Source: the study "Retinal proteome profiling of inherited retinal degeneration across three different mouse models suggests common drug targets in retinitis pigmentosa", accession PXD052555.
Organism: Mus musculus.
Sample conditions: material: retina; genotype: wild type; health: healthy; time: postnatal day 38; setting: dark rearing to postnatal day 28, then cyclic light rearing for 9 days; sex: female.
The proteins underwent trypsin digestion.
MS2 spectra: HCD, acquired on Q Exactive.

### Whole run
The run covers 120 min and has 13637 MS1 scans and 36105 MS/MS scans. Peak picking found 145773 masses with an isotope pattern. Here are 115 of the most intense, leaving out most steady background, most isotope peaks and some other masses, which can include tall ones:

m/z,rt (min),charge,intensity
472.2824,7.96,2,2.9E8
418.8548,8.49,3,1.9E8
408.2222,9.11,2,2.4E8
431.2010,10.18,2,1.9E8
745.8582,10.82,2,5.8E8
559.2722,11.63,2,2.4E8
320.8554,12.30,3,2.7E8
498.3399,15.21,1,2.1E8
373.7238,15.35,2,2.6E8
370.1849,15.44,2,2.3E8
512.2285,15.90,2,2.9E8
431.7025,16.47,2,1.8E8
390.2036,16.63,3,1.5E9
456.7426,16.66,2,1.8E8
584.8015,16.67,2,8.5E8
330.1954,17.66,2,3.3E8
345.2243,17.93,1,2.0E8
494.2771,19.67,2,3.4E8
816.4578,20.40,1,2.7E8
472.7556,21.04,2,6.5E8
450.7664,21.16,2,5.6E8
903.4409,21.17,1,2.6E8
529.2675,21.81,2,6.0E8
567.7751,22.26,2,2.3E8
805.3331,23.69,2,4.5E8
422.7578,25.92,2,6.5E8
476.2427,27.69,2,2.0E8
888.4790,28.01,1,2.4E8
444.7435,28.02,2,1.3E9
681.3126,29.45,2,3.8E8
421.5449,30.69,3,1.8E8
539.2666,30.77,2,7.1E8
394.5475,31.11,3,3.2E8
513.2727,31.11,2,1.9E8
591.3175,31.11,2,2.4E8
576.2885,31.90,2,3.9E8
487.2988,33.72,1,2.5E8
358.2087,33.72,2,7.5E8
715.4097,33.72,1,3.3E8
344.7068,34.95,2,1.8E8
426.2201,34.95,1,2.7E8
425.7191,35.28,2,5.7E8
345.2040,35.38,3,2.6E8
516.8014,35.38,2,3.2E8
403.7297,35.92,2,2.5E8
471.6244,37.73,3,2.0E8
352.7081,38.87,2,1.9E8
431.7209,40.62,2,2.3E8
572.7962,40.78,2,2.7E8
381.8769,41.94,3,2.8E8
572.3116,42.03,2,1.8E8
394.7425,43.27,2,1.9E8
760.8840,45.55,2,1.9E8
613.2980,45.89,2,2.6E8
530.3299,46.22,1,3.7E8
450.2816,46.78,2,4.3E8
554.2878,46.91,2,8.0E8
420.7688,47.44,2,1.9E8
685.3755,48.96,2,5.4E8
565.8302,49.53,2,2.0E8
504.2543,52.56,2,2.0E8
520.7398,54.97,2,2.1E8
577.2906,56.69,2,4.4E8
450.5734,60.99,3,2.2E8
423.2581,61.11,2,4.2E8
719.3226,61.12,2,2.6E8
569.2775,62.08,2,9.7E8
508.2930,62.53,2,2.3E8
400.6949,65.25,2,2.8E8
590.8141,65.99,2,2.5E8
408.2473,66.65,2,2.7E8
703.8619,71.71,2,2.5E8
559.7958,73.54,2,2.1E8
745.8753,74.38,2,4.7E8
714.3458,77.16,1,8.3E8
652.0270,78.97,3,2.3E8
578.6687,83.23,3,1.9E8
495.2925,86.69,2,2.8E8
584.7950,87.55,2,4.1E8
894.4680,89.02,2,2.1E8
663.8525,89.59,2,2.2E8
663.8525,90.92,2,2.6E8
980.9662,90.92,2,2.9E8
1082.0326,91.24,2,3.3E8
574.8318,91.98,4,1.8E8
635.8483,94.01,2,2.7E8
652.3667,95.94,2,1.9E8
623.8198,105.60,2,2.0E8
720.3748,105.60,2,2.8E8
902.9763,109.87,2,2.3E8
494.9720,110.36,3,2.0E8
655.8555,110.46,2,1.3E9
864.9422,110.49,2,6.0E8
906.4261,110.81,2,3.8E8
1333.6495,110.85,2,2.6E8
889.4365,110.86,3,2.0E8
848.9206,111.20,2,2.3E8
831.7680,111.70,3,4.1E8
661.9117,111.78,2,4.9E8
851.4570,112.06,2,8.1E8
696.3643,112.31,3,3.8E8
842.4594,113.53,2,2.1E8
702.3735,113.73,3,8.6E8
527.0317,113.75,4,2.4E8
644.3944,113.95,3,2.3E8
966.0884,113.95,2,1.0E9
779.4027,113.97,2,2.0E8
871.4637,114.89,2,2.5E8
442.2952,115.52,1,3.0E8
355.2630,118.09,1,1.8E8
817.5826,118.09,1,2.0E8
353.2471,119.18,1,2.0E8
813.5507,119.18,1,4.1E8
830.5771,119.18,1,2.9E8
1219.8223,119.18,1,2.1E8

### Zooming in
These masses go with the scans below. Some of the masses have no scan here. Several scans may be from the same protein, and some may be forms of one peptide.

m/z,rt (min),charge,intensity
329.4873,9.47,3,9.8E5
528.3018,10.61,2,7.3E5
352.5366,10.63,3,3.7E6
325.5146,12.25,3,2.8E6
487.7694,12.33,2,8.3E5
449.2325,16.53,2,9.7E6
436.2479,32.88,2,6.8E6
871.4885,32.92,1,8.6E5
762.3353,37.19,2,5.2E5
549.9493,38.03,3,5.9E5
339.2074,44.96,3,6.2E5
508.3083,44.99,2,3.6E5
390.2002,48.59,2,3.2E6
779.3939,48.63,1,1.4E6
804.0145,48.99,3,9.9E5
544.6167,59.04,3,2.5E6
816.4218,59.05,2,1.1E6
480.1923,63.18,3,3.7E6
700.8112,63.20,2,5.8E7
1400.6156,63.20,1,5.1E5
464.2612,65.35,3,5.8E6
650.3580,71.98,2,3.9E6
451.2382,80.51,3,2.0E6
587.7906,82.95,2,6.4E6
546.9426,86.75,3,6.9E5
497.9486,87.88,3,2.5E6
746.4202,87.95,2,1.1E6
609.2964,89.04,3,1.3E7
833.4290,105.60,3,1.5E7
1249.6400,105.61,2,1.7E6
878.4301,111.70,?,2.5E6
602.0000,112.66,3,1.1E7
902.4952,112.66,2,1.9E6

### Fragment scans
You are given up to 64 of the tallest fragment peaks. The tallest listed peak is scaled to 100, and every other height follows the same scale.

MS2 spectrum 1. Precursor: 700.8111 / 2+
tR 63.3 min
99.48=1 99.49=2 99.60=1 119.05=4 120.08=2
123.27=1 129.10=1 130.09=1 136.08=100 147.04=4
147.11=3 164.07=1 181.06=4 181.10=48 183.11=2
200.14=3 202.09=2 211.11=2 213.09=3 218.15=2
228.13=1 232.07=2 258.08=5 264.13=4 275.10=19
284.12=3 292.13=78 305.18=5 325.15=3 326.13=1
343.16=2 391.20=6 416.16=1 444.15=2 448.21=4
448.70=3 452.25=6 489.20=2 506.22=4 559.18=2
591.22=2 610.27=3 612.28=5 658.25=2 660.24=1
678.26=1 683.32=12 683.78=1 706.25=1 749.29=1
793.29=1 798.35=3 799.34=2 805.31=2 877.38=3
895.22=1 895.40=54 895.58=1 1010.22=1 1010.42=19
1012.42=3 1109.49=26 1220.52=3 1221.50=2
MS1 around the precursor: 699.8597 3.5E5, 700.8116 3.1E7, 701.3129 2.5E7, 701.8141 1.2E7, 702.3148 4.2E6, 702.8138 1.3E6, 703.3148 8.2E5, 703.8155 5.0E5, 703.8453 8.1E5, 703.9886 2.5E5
Peak identities:
ion	m/z
y1	147.11
y2	218.15
y3	305.18
y4	452.25
y5	612.28
y6	683.32
y7	798.35
y8	895.40
y8^2+	448.21
y9	1010.42
y10	1109.49
b2	292.13
b3	391.20
b4	506.22
y1-18	129.10
y1-17	130.09
y2-18	200.14
y8-18	877.38
y11-17	1220.52
y11-18^2+	610.27
b2-17	275.10
b4-17	489.20
a2	264.13
internal-DP	213.09
internal-QV	228.13
internal-AC(cam)	232.07
internal-PDA	284.12
internal-QVD	343.16
internal-PDAC(cam)	444.15
internal-PDAC(cam)F	591.22
internal-PDAC(cam)FS	678.26
immonium F	120.08
immonium Y	136.08
First choice: YQVDPDAC(cam)FSAK
Est. probability: 99%
Next best: none
Source protein: Non-selective voltage-gated ion channel VDAC1 (Vdac1, Q60932)

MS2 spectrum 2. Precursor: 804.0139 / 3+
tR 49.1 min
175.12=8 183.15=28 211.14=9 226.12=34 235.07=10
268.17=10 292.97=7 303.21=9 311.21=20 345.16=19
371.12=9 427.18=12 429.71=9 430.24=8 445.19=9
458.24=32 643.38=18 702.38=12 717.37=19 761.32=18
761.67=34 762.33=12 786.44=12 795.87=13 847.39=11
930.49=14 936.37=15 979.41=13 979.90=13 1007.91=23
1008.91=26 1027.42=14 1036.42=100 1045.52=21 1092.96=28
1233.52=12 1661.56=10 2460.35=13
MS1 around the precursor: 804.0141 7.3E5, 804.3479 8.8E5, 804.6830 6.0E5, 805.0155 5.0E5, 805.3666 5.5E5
Peak identities:
ion	m/z
y2	303.21
y8	717.37
y12	1233.52
y18^2+	979.41
y19^2+	1007.91
y20^2+	1036.42
y21^2+	1092.96
b3	226.12
y20-18^2+	1027.42
internal-GPL	268.17
First choice: AGPLGGSSYEEEEEEEGGGGGERK
Est. probability: 90%
Next best: none
Source protein: Nectin-1 (Nectin1, Q9JKF6)

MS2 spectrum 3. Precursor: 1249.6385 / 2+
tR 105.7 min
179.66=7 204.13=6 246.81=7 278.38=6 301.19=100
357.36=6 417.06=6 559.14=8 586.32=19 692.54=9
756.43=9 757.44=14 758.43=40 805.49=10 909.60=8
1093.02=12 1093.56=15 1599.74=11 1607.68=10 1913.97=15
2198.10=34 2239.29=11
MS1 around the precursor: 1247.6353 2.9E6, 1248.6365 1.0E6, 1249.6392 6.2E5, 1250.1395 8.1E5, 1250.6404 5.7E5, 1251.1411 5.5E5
Peak identities:
ion	m/z
y2	204.13
y3	301.19
y6	586.32
b20	2198.10
First choice: VLTPTQVMNRPSSISWDGLDPGK
Est. probability: 60%
Next best: none
Source protein: Phosphatidylethanolamine-binding protein 1 (Pebp1, P70296), if the peptide is right

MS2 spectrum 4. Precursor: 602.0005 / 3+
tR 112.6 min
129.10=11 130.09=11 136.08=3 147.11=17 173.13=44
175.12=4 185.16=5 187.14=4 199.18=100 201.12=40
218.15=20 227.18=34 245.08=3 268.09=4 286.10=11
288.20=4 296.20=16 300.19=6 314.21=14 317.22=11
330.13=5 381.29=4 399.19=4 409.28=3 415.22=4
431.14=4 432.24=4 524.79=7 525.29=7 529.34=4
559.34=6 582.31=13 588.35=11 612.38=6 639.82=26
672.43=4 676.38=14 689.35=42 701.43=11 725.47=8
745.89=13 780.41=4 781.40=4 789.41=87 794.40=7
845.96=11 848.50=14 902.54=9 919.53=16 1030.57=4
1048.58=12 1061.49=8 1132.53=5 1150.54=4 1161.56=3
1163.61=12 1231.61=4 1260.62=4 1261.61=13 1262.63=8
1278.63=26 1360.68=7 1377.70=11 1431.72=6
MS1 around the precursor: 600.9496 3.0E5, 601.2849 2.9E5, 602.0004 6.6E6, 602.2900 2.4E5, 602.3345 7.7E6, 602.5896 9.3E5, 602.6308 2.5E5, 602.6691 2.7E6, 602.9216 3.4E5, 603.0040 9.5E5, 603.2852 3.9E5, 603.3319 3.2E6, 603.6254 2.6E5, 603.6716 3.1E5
Peak identities:
ion	m/z
y1	147.11
y2	218.15
y3	317.22
y4	432.24
y5	588.35
y6	701.43
y7	848.50
y8	919.53
y9	1048.58
y9^2+	524.79
y10	1163.61
y10^2+	582.31
y11	1278.63
y11^2+	639.82
y12	1377.70
y12^2+	689.35
y13^2+	745.89
y14^2+	789.41
y15^2+	845.96
b2	227.18
b3	314.21
y1-18	129.10
y1-17	130.09
y2-17	201.12
y3-17	300.19
y4-17	415.22
y9-18	1030.57
y11-18	1260.62
y11-17	1261.61
y12-17	1360.68
y14-18^2+	780.41
b3-18	296.20
b4-18	409.28
a2	199.18
internal-DE	245.08
internal-VDD	330.13
internal-DDEA	431.14
y9^2+ iso1	525.29
First choice: LLSLVDDEAFIRDVAK
Est. probability: 99%
Next best: none
Source protein: Glycogen phosphorylase, brain form (Pygb, Q8CI94)

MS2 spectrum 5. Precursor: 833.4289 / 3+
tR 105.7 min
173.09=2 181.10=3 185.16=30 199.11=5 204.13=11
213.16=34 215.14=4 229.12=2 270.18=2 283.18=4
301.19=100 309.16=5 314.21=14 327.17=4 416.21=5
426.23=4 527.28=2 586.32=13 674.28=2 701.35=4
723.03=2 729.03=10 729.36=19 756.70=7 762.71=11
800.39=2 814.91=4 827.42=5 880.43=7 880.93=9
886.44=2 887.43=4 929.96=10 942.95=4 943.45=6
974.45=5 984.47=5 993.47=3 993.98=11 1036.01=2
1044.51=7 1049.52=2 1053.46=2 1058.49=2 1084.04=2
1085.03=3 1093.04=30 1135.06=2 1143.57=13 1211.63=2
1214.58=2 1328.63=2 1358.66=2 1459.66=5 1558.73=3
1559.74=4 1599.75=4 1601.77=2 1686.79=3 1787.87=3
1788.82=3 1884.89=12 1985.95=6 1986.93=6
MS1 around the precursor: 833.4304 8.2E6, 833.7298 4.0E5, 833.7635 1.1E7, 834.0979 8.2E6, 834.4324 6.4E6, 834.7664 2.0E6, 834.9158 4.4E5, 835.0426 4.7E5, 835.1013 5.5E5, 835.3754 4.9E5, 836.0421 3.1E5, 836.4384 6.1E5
Peak identities:
ion	m/z
y2	204.13
y3	301.19
y4	416.21
y6	586.32
y7	701.35
y8	887.43
y9	974.45
y13	1358.66
y15^2+	814.91
y16^2+	880.43
y17^2+	929.96
y18^2+	993.98
y19^2+	1044.51
y20^2+	1093.04
y20^3+	729.03
y21^2+	1143.57
y21^3+	762.71
b2	213.16
b3	314.21
y3-18	283.18
y19-17^2+	1036.01
y20-18^2+	1084.04
a2	185.16
parent-18^3+	827.42
internal-TP-18	181.10
internal-TP	199.11
internal-LT	215.14
internal-LD	229.12
internal-PTQ-18	309.16
internal-PTQ	327.17
internal-PTQV	426.23
y20^3+ iso1	729.36
y16^2+ iso1	880.93
First choice: VLTPTQVMNRPSSISWDGLDPGK
Est. probability: 99%
Next best: none
Source protein: Phosphatidylethanolamine-binding protein 1 (Pebp1, P70296)

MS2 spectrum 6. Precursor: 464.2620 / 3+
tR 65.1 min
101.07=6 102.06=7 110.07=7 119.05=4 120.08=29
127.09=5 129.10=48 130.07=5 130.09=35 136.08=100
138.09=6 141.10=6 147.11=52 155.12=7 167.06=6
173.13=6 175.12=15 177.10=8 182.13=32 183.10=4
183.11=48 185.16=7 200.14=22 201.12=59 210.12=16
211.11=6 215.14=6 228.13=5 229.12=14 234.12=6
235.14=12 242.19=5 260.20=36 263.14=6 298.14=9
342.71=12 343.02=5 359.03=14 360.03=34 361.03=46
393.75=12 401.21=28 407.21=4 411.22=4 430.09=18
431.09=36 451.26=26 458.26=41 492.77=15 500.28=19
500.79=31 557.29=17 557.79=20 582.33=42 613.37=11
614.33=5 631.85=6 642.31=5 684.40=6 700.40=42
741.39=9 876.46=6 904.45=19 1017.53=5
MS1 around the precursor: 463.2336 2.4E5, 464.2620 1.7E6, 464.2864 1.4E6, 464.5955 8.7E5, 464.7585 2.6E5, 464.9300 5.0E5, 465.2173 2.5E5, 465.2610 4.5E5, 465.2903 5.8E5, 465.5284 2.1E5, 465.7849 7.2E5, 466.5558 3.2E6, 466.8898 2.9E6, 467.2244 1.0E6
Peak identities:
ion	m/z
y1	147.11
y2	260.20
y6^2+	393.75
y7^2+	451.26
y8^2+	500.79
y9^2+	582.33
b2	228.13
y1-18	129.10
y1-17	130.09
y2-18	242.19
b2-18	210.12
b2-17	211.11
b8-18^2+	492.77
b9-18^2+	557.29
a1	101.07
a2	200.14
parent-18^3+	458.26
internal-VY-28	235.14
internal-VY	263.14
immonium E	102.06
immonium Y	136.08
b9-18^2+ iso1	557.79
First choice: QVYVDRLQELK
Est. probability: 99%
Next best: none
Source protein: Heat shock 70 kDa protein 4L (Hspa4l, P48722)

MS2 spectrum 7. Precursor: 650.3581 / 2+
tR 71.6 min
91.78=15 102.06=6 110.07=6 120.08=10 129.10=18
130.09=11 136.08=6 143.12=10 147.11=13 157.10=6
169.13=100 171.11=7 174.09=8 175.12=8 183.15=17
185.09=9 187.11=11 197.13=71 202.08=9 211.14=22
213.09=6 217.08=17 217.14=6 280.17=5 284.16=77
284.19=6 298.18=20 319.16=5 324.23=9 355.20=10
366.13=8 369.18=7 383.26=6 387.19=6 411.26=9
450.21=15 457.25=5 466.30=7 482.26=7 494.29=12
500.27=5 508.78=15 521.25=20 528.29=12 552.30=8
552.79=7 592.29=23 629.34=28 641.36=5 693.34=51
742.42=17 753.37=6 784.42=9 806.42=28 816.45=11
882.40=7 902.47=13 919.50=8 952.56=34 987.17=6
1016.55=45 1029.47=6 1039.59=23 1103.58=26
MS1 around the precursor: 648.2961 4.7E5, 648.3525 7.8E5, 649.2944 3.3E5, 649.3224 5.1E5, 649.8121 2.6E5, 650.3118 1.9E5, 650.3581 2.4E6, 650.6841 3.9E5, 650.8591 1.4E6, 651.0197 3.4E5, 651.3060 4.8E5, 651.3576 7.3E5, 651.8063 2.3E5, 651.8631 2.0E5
Peak identities:
ion	m/z
y1	175.12
y4	450.21
y5	521.25
y6	592.29
y7	693.34
y8	806.42
y9	919.50
y10	1016.55
y10^2+	508.78
y11	1103.58
y11^2+	552.30
b2	197.13
b3	284.16
b5	494.29
y5-64	457.25
y6-64	528.29
y7-64	629.34
y8-64	742.42
y9-17	902.47
y10-64	952.56
y10-17^2+	500.27
y11-64	1039.59
a2	169.13
a5	466.30
parent-18^2+	641.36
internal-SP-28	157.10
internal-PL-28	183.15
internal-SP	185.09
internal-VS	187.11
internal-PL	211.14
internal-SPL-18	280.17
internal-SPL	298.18
internal-PLL	324.23
internal-SPLL	411.26
First choice: PVSPLLTAAGM(ox)AR
Est. probability: 99%
Next best: none
Source protein: Creatine kinase U-type, mitochondrial (Ckmt1, P30275)

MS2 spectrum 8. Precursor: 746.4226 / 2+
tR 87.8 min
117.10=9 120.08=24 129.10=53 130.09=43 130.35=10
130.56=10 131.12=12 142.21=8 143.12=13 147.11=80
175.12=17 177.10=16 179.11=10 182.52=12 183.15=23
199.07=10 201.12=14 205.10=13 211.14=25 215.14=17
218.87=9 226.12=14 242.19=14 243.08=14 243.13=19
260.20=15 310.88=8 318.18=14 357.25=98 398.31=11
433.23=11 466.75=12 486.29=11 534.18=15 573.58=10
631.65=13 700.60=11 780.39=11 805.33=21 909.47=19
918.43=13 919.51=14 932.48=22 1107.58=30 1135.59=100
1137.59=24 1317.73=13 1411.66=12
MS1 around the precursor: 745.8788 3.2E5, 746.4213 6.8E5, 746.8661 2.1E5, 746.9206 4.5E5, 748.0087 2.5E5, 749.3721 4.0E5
Peak identities:
ion	m/z
y1	147.11
y2	260.20
y3	357.25
y4	486.29
b2	205.10
b3	318.18
b8	919.51
b10	1135.59
y1-18	129.10
y1-17	130.09
y2-18	242.19
a2	177.10
internal-PL-28	183.15
internal-IS	201.12
internal-PL	211.14
immonium F	120.08
First choice: GFLFRGQISEPLK
Est. probability: 99%
Next best: none
Source protein: Hexokinase-1 (Hk1, P17710)

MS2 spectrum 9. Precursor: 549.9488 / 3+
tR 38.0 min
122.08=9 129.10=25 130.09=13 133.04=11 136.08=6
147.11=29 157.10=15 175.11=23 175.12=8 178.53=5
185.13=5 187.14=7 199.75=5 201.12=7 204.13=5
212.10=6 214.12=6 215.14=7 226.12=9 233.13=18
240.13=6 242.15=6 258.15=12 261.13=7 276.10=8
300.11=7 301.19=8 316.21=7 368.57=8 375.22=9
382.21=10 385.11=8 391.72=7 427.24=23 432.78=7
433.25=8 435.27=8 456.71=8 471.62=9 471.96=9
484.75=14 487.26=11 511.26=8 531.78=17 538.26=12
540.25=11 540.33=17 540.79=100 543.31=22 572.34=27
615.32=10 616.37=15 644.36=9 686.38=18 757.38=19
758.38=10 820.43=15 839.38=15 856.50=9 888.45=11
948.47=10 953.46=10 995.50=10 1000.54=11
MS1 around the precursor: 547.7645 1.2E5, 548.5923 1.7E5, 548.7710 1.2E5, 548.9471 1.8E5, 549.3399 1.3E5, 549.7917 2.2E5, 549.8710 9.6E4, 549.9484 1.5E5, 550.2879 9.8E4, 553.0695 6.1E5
Peak identities:
ion	m/z
y1	147.11
y3	375.22
y6	616.37
y7^2+	382.21
y8	820.43
y10	948.47
b4	427.24
b4^2+	214.12
b5	540.33
b7	757.38
y1-18	129.10
y1-17	130.09
y2-18	258.15
internal-AAV	242.15
internal-AGM(ox)	276.10
immonium C(cam)	133.04
First choice: RAAQLC(cam)GAGM(ox)AAVVEK
Est. probability: 99%
Next best: none
Source protein: Hexokinase-1 (Hk1, P17710)

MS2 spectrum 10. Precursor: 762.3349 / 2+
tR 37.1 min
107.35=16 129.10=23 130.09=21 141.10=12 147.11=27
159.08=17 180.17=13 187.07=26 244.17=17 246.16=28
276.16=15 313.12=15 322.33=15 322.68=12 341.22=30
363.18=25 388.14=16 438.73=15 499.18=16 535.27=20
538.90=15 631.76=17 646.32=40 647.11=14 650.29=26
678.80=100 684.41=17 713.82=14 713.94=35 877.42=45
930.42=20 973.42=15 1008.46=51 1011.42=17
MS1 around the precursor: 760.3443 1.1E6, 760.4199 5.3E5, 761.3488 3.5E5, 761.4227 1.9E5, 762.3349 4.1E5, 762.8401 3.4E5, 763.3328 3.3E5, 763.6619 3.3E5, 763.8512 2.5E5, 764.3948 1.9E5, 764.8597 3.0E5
Peak identities:
ion	m/z
y1	147.11
y2	276.16
y3	363.18
y5	535.27
y6	650.29
y8	877.42
y9	1008.46
b2	187.07
b4	388.14
y1-18	129.10
y1-17	130.09
b5-17	499.18
a2	159.08
First choice: GESNQMNLDTASEK
Est. probability: 99%
Next best: none
Source protein: E3 ubiquitin-protein ligase RING2 (Rnf2, Q9CQJ4)

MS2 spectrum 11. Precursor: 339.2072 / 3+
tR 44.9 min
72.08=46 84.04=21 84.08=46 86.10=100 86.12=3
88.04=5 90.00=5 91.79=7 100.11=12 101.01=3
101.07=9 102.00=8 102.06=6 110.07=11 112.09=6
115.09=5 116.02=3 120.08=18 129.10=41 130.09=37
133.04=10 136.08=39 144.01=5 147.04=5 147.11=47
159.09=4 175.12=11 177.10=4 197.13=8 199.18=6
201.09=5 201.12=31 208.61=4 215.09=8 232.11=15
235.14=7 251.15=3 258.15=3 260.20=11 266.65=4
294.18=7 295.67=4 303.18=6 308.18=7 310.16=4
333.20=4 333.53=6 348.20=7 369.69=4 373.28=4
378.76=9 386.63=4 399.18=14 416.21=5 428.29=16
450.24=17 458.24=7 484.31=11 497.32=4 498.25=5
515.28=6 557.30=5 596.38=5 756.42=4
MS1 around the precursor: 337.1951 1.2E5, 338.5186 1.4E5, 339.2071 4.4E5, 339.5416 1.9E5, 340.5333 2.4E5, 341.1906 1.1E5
Peak identities:
ion	m/z
y1	147.11
y2	260.20
y3	373.28
y6^2+	378.76
y7^2+	428.29
b3	416.21
b3^2+	208.61
b4	515.28
b6	756.42
y1-18	129.10
y1-17	130.09
y4-17	484.31
b3-17	399.18
b4-17	498.25
a1	133.04
a2	232.11
parent-18^3+	333.20
parent-17^3+	333.53
immonium V	72.08
immonium Q-17	84.04
immonium K-17	84.08
immonium L/I	86.10
immonium Q	101.07
immonium R-17	112.09
First choice: C(cam)VRVQLIK
Est. probability: 99%
Next best: none
Source protein: Small ribosomal subunit protein uS12 (Rps23, P62267)

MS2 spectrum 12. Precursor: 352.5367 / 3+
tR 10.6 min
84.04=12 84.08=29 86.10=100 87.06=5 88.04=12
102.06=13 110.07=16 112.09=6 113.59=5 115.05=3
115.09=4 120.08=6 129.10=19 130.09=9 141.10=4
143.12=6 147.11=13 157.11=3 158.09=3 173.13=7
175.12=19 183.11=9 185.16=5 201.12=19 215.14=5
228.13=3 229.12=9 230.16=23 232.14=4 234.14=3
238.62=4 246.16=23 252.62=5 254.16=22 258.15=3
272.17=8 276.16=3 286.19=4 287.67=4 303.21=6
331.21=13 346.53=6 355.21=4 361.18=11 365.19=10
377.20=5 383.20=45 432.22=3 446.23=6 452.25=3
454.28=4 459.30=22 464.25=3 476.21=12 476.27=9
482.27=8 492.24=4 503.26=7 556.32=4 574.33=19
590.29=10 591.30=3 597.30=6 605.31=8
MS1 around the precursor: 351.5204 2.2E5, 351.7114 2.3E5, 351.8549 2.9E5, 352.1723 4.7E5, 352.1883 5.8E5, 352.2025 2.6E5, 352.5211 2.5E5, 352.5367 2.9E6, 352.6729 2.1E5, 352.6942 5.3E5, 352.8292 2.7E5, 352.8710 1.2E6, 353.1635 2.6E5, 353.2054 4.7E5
Peak identities:
ion	m/z
y1	147.11
y2	303.21
y4	459.30
y4^2+	230.16
y5	574.33
y5^2+	287.67
b2	254.16
b3	383.20
b4	482.27
b5	597.30
b7^2+	377.20
y1-18	129.10
y1-17	130.09
y2-17	286.19
y5-18	556.32
b3-18	365.19
a3	355.21
a4	454.28
parent-18^3+	346.53
immonium E-18	84.04
immonium K-17	84.08
immonium D	88.04
immonium E	102.06
immonium R-17	112.09
First choice: RPEVDGVRK
Est. probability: 99%
Next best: none
Source protein: Putative hydrolase DDAH2 (Ddah2, Q99LD8)

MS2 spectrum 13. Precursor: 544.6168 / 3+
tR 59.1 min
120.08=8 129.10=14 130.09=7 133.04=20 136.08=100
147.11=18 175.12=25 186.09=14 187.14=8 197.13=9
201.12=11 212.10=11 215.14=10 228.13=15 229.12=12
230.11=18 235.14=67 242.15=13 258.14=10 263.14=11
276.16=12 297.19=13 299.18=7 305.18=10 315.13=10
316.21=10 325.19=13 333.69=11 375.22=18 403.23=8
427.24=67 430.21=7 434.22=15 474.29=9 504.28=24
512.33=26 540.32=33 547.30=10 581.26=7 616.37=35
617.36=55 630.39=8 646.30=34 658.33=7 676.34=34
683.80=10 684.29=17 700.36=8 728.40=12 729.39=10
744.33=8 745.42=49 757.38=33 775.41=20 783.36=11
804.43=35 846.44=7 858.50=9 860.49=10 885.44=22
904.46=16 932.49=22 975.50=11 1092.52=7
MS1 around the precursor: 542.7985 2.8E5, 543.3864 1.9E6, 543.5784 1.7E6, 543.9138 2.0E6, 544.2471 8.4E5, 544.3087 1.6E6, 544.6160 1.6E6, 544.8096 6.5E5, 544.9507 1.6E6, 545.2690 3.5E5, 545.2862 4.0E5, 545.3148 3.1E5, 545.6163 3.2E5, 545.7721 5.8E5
Compared with scan 9, the neutral mass is about 16.00 Da lighter. Shared peaks include scan 9's b4, b5, b7, y1, y3 and y6. Shifted by that mass: scan 9's y8 to 804.43, y10 to 932.49.
Peak identities:
ion	m/z
y1	147.11
y2	276.16
y3	375.22
y4	474.29
y6	616.37
y8	804.43
y10	932.49
y11	1092.52
b3	299.18
b4	427.24
b5	540.32
b6	700.36
b7	757.38
b9	885.44
y1-18	129.10
y1-17	130.09
y2-18	258.14
y13-18^2+	658.33
a5	512.33
internal-GAG	186.09
internal-AAV	242.15
immonium C(cam)	133.04
First choice: RAAQLC(cam)GAGMAAVVEK
Est. probability: 99%
Next best: none
Source protein: Hexokinase-1 (Hk1, P17710)

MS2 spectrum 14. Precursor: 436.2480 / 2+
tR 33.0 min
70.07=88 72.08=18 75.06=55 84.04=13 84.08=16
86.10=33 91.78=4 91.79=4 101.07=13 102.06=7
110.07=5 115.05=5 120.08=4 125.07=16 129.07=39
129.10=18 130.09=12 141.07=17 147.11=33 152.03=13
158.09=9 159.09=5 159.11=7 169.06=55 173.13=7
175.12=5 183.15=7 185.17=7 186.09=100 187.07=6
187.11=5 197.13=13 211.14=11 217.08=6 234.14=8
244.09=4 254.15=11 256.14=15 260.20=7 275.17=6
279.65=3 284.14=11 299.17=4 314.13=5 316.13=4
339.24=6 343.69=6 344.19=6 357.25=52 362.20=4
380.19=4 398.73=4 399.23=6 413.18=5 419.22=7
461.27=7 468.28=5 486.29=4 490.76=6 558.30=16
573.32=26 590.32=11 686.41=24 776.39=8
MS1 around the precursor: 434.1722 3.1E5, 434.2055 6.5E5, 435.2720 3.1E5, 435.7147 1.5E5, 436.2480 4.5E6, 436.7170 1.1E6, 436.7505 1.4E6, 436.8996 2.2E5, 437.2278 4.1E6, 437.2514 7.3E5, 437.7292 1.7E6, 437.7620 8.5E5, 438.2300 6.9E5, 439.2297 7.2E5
Compared with scan 8, this peptide measures about 620.35 Da lighter. Recurring here: scan 8's y1, y2, y3 and y4.
Peak identities:
ion	m/z
y1	147.11
y2	260.20
y3	357.25
y4	486.29
y5	573.32
y6	686.41
b2	186.09
b3	299.17
y1-18	129.10
y1-17	130.09
y3-18	339.24
y4-18	468.28
y7-18^2+	398.73
b2-17	169.06
a2	158.09
internal-PL-28	183.15
internal-PL	211.14
internal-SE	217.08
internal-SEP	314.13
immonium P	70.07
immonium E-18	84.04
immonium K-17	84.08
immonium L/I	86.10
immonium Q	101.07
immonium E	102.06
First choice: GQISEPLK
Est. probability: 99%
Next best: none
Source protein: Hexokinase-1 (Hk1, P17710)

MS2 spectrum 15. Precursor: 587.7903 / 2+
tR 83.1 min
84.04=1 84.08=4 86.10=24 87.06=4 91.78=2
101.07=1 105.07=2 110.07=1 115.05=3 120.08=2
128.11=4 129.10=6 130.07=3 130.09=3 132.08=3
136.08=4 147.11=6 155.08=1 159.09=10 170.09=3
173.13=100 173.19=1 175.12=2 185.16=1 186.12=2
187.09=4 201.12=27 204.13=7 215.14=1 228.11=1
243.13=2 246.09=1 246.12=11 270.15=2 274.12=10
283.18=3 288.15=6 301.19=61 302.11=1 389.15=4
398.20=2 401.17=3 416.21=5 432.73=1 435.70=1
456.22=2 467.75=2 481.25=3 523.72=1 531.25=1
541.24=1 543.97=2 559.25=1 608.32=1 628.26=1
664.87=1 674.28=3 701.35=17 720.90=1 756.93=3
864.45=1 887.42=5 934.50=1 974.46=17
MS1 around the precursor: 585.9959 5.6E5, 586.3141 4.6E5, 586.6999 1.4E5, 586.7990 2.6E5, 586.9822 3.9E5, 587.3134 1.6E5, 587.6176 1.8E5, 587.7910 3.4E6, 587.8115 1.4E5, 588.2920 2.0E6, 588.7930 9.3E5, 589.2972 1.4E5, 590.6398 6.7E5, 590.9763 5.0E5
Against scan 5, the neutral mass is about 1323.70 Da lighter. Recurring here: scan 5's y2, y3, y4, y7, y8 and y9.
Peak identities:
ion	m/z
y1	147.11
y2	204.13
y3	301.19
y4	416.21
y7	701.35
y8	887.42
y9	974.46
b2	201.12
b3	288.15
y1-18	129.10
y1-17	130.09
y2-18	186.12
y3-18	283.18
y4-18	398.20
y8-17^2+	435.70
b3-18	270.15
b4-18	456.22
a2	173.13
internal-PG	155.08
internal-SW-28	246.12
internal-SW	274.12
internal-WD	302.11
internal-SWD	389.15
internal-DGLD	401.17
immonium K-17	84.08
immonium L/I	86.10
immonium W	159.09
First choice: SISWDGLDPGK
Est. probability: 99%
Next best: none
Source protein: Phosphatidylethanolamine-binding protein 1 (Pebp1, P70296) (or a close relative)

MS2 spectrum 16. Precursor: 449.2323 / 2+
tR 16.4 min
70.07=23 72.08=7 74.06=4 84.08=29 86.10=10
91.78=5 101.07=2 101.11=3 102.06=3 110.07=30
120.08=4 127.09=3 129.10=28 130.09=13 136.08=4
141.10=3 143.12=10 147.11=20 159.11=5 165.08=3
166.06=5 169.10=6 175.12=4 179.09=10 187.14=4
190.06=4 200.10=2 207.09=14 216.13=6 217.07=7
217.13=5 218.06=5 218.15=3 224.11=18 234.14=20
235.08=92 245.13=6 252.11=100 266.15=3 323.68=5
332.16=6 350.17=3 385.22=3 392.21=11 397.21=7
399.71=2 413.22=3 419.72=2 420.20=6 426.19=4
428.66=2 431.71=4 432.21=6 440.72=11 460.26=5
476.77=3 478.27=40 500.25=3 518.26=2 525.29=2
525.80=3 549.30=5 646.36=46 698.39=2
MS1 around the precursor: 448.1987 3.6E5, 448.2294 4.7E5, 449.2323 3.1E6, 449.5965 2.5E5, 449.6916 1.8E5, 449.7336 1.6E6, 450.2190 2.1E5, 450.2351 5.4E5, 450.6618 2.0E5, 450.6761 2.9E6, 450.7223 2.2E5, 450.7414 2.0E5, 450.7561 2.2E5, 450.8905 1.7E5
Peak identities:
ion	m/z
y1	147.11
y2	234.14
y4	478.27
y5	549.30
y6	646.36
y6^2+	323.68
y7^2+	392.21
b2	252.11
b4	420.20
y1-18	129.10
y1-17	130.09
y2-18	216.13
y4-18	460.26
y5-18^2+	266.15
b2-17	235.08
a2	224.11
parent-17^2+	440.72
internal-PA-28	141.10
internal-PA	169.10
internal-PF-28	217.13
internal-PF	245.13
internal-PFS	332.16
internal-PAPF	413.22
internal-PAPFS	500.25
immonium P	70.07
immonium K-17	84.08
immonium K	101.11
immonium H	110.07
immonium F	120.08
First choice: NHPAPFSK
Est. probability: 99%
Next best: none
Source protein: Heat shock 70 kDa protein 4L (Hspa4l, P48722)

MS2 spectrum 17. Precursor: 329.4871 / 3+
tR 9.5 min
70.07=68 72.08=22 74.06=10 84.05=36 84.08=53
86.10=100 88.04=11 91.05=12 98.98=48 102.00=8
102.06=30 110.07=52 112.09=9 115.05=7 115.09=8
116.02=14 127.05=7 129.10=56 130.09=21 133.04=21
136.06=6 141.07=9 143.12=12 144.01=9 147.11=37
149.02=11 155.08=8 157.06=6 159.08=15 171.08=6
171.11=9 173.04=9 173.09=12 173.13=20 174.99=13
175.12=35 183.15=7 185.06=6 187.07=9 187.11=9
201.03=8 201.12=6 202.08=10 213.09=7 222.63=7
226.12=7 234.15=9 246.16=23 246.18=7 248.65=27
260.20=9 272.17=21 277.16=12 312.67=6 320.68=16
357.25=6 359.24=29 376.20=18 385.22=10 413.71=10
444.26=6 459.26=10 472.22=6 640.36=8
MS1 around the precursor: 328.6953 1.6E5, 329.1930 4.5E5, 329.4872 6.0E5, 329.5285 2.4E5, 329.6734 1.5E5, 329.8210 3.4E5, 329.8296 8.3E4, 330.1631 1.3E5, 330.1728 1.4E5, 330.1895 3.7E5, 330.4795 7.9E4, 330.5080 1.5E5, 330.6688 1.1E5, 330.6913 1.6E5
Peak identities:
ion	m/z
y1	175.12
y2	246.16
y3	359.24
y4^2+	248.65
y5^2+	277.16
y6	640.36
y6^2+	320.68
y8^2+	413.71
y7-18^2+	376.20
a1	133.04
immonium E-18	84.05
immonium L/I	86.10
immonium E	102.06
immonium H	110.07
immonium R-17	112.09
First choice: C(cam)GESGHLAR
Est. probability: 99%
Next best: none
Source protein: Isoform 2 of CCHC-type zinc finger nucleic acid binding protein (Cnbp, P53996-2) (or a close relative)

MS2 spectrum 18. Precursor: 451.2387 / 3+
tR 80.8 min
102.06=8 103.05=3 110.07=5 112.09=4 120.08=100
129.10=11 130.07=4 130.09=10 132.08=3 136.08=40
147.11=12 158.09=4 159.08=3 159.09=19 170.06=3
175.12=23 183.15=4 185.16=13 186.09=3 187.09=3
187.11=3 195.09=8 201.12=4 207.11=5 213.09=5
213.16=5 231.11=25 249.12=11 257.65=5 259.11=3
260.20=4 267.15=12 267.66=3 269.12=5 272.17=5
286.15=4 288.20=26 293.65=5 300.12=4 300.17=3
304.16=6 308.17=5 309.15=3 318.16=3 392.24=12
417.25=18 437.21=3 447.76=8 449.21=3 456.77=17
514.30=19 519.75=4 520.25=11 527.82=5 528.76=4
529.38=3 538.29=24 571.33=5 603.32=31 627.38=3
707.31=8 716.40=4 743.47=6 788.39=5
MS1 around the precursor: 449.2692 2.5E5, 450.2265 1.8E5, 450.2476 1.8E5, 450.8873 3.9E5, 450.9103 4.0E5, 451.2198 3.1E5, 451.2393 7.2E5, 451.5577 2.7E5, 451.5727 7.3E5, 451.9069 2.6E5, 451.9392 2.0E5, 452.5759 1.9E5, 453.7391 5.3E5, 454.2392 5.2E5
Peak identities:
ion	m/z
y1	175.12
y2	288.20
y3	417.25
y4	514.30
y4^2+	257.65
y5	627.38
y6^2+	392.24
y7^2+	456.77
y8^2+	538.29
y1-17	158.09
y7-18^2+	447.76
b2-18	259.11
b5-18	707.31
a1	102.06
a2	249.12
internal-ER	286.15
internal-YER	449.21
immonium R-17	112.09
immonium F	120.08
immonium Y	136.08
First choice: EFYERLPELR
Est. probability: 99%
Next best: none
Source protein: Glycogen phosphorylase, brain form (Pygb, Q8CI94)

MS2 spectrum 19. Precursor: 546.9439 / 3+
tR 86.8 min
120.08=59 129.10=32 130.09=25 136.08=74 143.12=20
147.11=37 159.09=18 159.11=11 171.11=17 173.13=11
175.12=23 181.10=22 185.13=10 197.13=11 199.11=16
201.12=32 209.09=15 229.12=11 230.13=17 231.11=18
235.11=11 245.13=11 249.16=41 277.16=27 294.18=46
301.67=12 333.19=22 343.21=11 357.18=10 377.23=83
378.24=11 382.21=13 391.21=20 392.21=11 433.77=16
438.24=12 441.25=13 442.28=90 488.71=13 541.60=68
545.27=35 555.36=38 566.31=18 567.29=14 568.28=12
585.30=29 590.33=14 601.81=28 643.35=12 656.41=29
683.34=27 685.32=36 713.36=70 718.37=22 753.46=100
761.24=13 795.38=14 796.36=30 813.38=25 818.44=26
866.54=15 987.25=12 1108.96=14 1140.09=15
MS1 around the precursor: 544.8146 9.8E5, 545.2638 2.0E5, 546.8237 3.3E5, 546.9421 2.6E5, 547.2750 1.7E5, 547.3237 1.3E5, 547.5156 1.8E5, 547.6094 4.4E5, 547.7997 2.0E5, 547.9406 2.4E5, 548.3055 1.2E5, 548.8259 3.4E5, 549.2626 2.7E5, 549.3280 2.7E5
Peak identities:
ion	m/z
y1	147.11
y2	294.18
y3	441.25
y5	685.32
y6	813.38
b2	171.11
b5	585.30
b6	713.36
b6^2+	357.18
y1-18	129.10
y1-17	130.09
y2-17	277.16
y6-17	796.36
b5-18	567.29
a2	143.12
immonium F	120.08
First choice: GLREEQIQDEFFK
Est. probability: 99%
Next best: none
Source protein: Damage-control phosphatase ARMT1 (Armt1, A6H630)

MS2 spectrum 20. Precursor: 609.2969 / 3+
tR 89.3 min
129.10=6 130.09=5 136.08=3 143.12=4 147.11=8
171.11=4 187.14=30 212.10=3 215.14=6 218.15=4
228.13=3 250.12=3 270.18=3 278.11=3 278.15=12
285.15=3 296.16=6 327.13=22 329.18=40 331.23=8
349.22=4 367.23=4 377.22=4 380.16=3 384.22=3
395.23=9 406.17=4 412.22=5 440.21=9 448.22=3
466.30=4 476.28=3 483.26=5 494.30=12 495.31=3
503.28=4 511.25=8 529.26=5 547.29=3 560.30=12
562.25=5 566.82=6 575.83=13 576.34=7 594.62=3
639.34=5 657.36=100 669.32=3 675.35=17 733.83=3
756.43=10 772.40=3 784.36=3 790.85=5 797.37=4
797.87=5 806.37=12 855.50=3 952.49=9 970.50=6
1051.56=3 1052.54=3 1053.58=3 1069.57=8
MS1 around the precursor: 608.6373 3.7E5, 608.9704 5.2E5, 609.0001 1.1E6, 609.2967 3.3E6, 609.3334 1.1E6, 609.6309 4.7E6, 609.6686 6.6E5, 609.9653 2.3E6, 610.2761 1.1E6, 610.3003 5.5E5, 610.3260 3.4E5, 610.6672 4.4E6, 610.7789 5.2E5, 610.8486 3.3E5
Peak identities: no assignments
First choice: unidentified

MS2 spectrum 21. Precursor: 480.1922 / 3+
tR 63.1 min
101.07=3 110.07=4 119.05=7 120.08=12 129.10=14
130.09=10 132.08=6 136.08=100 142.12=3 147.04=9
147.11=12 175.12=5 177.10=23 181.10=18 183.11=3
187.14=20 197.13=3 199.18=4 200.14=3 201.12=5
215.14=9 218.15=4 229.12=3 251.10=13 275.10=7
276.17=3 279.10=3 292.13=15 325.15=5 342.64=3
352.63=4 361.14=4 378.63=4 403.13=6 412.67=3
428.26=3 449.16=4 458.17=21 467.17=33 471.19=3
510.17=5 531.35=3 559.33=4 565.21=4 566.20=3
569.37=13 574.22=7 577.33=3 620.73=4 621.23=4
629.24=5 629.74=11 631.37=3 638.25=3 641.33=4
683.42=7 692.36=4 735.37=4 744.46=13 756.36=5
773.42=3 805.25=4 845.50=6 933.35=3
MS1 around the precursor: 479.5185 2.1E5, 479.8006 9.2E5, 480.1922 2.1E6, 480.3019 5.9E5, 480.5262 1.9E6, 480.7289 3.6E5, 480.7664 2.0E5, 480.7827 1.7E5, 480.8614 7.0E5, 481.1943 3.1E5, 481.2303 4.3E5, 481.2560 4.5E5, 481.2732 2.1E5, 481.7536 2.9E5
Peak identities:
ion	m/z
y1	147.11
y2	218.15
y8	933.35
y8^2+	467.17
y10^2+	574.22
y11^2+	638.25
b2	292.13
y1-18	129.10
y1-17	130.09
y2-18	200.14
y2-17	201.12
y8-18^2+	458.17
y11-18^2+	629.24
y11-17^2+	629.74
b2-17	275.10
immonium Q	101.07
immonium F	120.08
immonium Y	136.08
First choice: YQVDPDAC(cam)FSAK, carrying a calcium ion in place of two protons (+37.947 Da) at an undetermined site
Est. probability: 40%
Next best: none
Source protein: Non-selective voltage-gated ion channel VDAC1 (Vdac1, Q60932), if the peptide is right

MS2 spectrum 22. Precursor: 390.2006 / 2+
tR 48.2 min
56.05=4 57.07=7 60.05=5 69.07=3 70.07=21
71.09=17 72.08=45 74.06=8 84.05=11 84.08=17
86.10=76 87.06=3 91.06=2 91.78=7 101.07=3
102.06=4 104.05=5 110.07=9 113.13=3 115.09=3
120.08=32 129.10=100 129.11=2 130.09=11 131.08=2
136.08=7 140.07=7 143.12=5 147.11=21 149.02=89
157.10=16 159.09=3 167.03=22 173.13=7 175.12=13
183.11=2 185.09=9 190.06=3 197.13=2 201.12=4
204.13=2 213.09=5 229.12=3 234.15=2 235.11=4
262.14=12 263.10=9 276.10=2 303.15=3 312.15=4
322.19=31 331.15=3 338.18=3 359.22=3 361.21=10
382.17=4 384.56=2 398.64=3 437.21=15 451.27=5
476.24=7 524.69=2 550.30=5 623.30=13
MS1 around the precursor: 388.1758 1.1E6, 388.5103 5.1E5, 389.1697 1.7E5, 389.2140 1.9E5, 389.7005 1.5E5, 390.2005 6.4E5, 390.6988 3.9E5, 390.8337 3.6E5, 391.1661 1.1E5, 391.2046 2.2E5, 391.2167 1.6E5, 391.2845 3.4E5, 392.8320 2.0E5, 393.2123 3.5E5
Peak identities:
ion	m/z
y1	147.11
y2	262.14
y3	361.21
y4	476.24
y5	623.30
y5^2+	312.15
b2	157.10
y1-17	130.09
y5-18^2+	303.15
a2	129.10
immonium V	72.08
immonium K-17	84.08
immonium F	120.08
First choice: GVFDVDK
Est. probability: 98%
Next best: none
Source protein: Succinyl-CoA:3-ketoacid coenzyme A transferase 1, mitochondrial (Oxct1, Q9D0K2)

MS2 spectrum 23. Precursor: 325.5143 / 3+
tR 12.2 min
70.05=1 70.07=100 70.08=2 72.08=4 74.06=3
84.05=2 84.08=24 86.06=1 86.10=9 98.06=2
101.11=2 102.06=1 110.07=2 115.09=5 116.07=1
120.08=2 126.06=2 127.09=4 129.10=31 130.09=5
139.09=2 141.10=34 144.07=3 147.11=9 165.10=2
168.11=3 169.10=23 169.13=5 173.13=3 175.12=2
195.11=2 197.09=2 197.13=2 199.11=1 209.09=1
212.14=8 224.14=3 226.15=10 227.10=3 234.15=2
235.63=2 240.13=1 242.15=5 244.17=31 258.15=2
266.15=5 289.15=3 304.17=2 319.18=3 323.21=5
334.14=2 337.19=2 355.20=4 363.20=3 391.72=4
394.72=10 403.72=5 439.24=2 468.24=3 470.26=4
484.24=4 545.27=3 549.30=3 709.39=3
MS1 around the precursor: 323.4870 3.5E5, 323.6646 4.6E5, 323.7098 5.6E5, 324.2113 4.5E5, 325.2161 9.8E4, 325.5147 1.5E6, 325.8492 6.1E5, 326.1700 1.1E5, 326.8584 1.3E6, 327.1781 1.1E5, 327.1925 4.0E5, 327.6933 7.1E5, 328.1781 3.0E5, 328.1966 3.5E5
Peak identities:
ion	m/z
y1	147.11
y1^2+	74.06
y2	244.17
y4	470.26
y4^2+	235.63
y7	709.39
y7^2+	355.20
y8^2+	403.72
y9^2+	439.24
b2	169.10
b3	266.15
b4	337.19
y1-18	129.10
y1-17	130.09
y2-18	226.15
y8-18^2+	394.72
b4-18	319.18
a2	141.10
internal-PE-28	199.11
internal-PE-18	209.09
internal-PE	227.10
internal-APA	240.13
immonium P	70.07
immonium E-18	84.05
immonium K-17	84.08
immonium K	101.11
immonium E	102.06
First choice: PAPAPAPEPK
Est. probability: 99%
Next best: none
Source protein: Histone-lysine N-methyltransferase 2A (Kmt2a, P55200)

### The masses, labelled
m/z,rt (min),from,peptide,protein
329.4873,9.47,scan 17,C(cam)GESGHLAR,Cnbp (or a close relative)
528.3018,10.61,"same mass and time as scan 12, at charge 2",RPEVDGVRK,Ddah2
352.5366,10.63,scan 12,RPEVDGVRK,Ddah2
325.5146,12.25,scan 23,PAPAPAPEPK,Kmt2a
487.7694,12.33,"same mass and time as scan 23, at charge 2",PAPAPAPEPK,Kmt2a
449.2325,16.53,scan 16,NHPAPFSK,Hspa4l
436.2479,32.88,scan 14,GQISEPLK,Hk1
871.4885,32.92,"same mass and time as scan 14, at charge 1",GQISEPLK,Hk1
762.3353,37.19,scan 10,GESNQMNLDTASEK,Rnf2
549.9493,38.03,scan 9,RAAQLC(cam)GAGM(ox)AAVVEK,Hk1
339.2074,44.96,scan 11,C(cam)VRVQLIK,Rps23
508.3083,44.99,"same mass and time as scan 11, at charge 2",C(cam)VRVQLIK,Rps23
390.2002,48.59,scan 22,GVFDVDK,Oxct1
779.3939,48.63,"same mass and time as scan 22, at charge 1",GVFDVDK,Oxct1
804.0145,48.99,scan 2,AGPLGGSSYEEEEEEEGGGGGERK,Nectin1
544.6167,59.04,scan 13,RAAQLC(cam)GAGMAAVVEK,Hk1
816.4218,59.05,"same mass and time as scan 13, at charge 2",RAAQLC(cam)GAGMAAVVEK,Hk1
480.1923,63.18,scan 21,"YQVDPDAC(cam)FSAK and a calcium ion in place of two protons (+37.947 Da), position not fixed by the fragments (only a guess)","Vdac1, if the peptide is right"
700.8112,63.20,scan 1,YQVDPDAC(cam)FSAK,Vdac1
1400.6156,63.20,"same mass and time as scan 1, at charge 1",YQVDPDAC(cam)FSAK,Vdac1
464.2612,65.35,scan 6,QVYVDRLQELK,Hspa4l
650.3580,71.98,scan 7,PVSPLLTAAGM(ox)AR,Ckmt1
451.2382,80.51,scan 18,EFYERLPELR,Pygb
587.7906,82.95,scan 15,SISWDGLDPGK,Pebp1 (or a close relative)
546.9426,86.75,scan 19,GLREEQIQDEFFK,Armt1
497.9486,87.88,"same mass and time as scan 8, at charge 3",GFLFRGQISEPLK,Hk1
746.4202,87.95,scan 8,GFLFRGQISEPLK,Hk1
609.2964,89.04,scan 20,unlabelled,-
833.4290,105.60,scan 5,VLTPTQVMNRPSSISWDGLDPGK,Pebp1
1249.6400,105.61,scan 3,VLTPTQVMNRPSSISWDGLDPGK (uncertain),"Pebp1, if the peptide is right"
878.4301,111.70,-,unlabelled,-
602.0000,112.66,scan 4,LLSLVDDEAFIRDVAK,Pygb
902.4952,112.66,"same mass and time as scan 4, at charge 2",LLSLVDDEAFIRDVAK,Pygb

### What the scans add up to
- Scans 4 and 18: 2 peptides of Glycogen phosphorylase, brain form (Pygb, Q8CI94). These scans cover residues 522-537 and 731-740 of its 843 residues.
- Scans 5 and 15: 2 peptides of Phosphatidylethanolamine-binding protein 1 (Pebp1, P70296). These scans cover residues 40-62 of its 187 residues. 1 of the peptides could also come from a close relative. Scan 3 may belong here too.
- Scans 6 and 16: 2 peptides of Heat shock 70 kDa protein 4L (Hspa4l, P48722). These scans cover residues 423-430 and 672-682 of its 838 residues.
- Scans 8, 9, 13 and 14: 3 peptides of Hexokinase-1 (Hk1, P17710). These scans cover residues 821-833 and 885-900 of its 974 residues.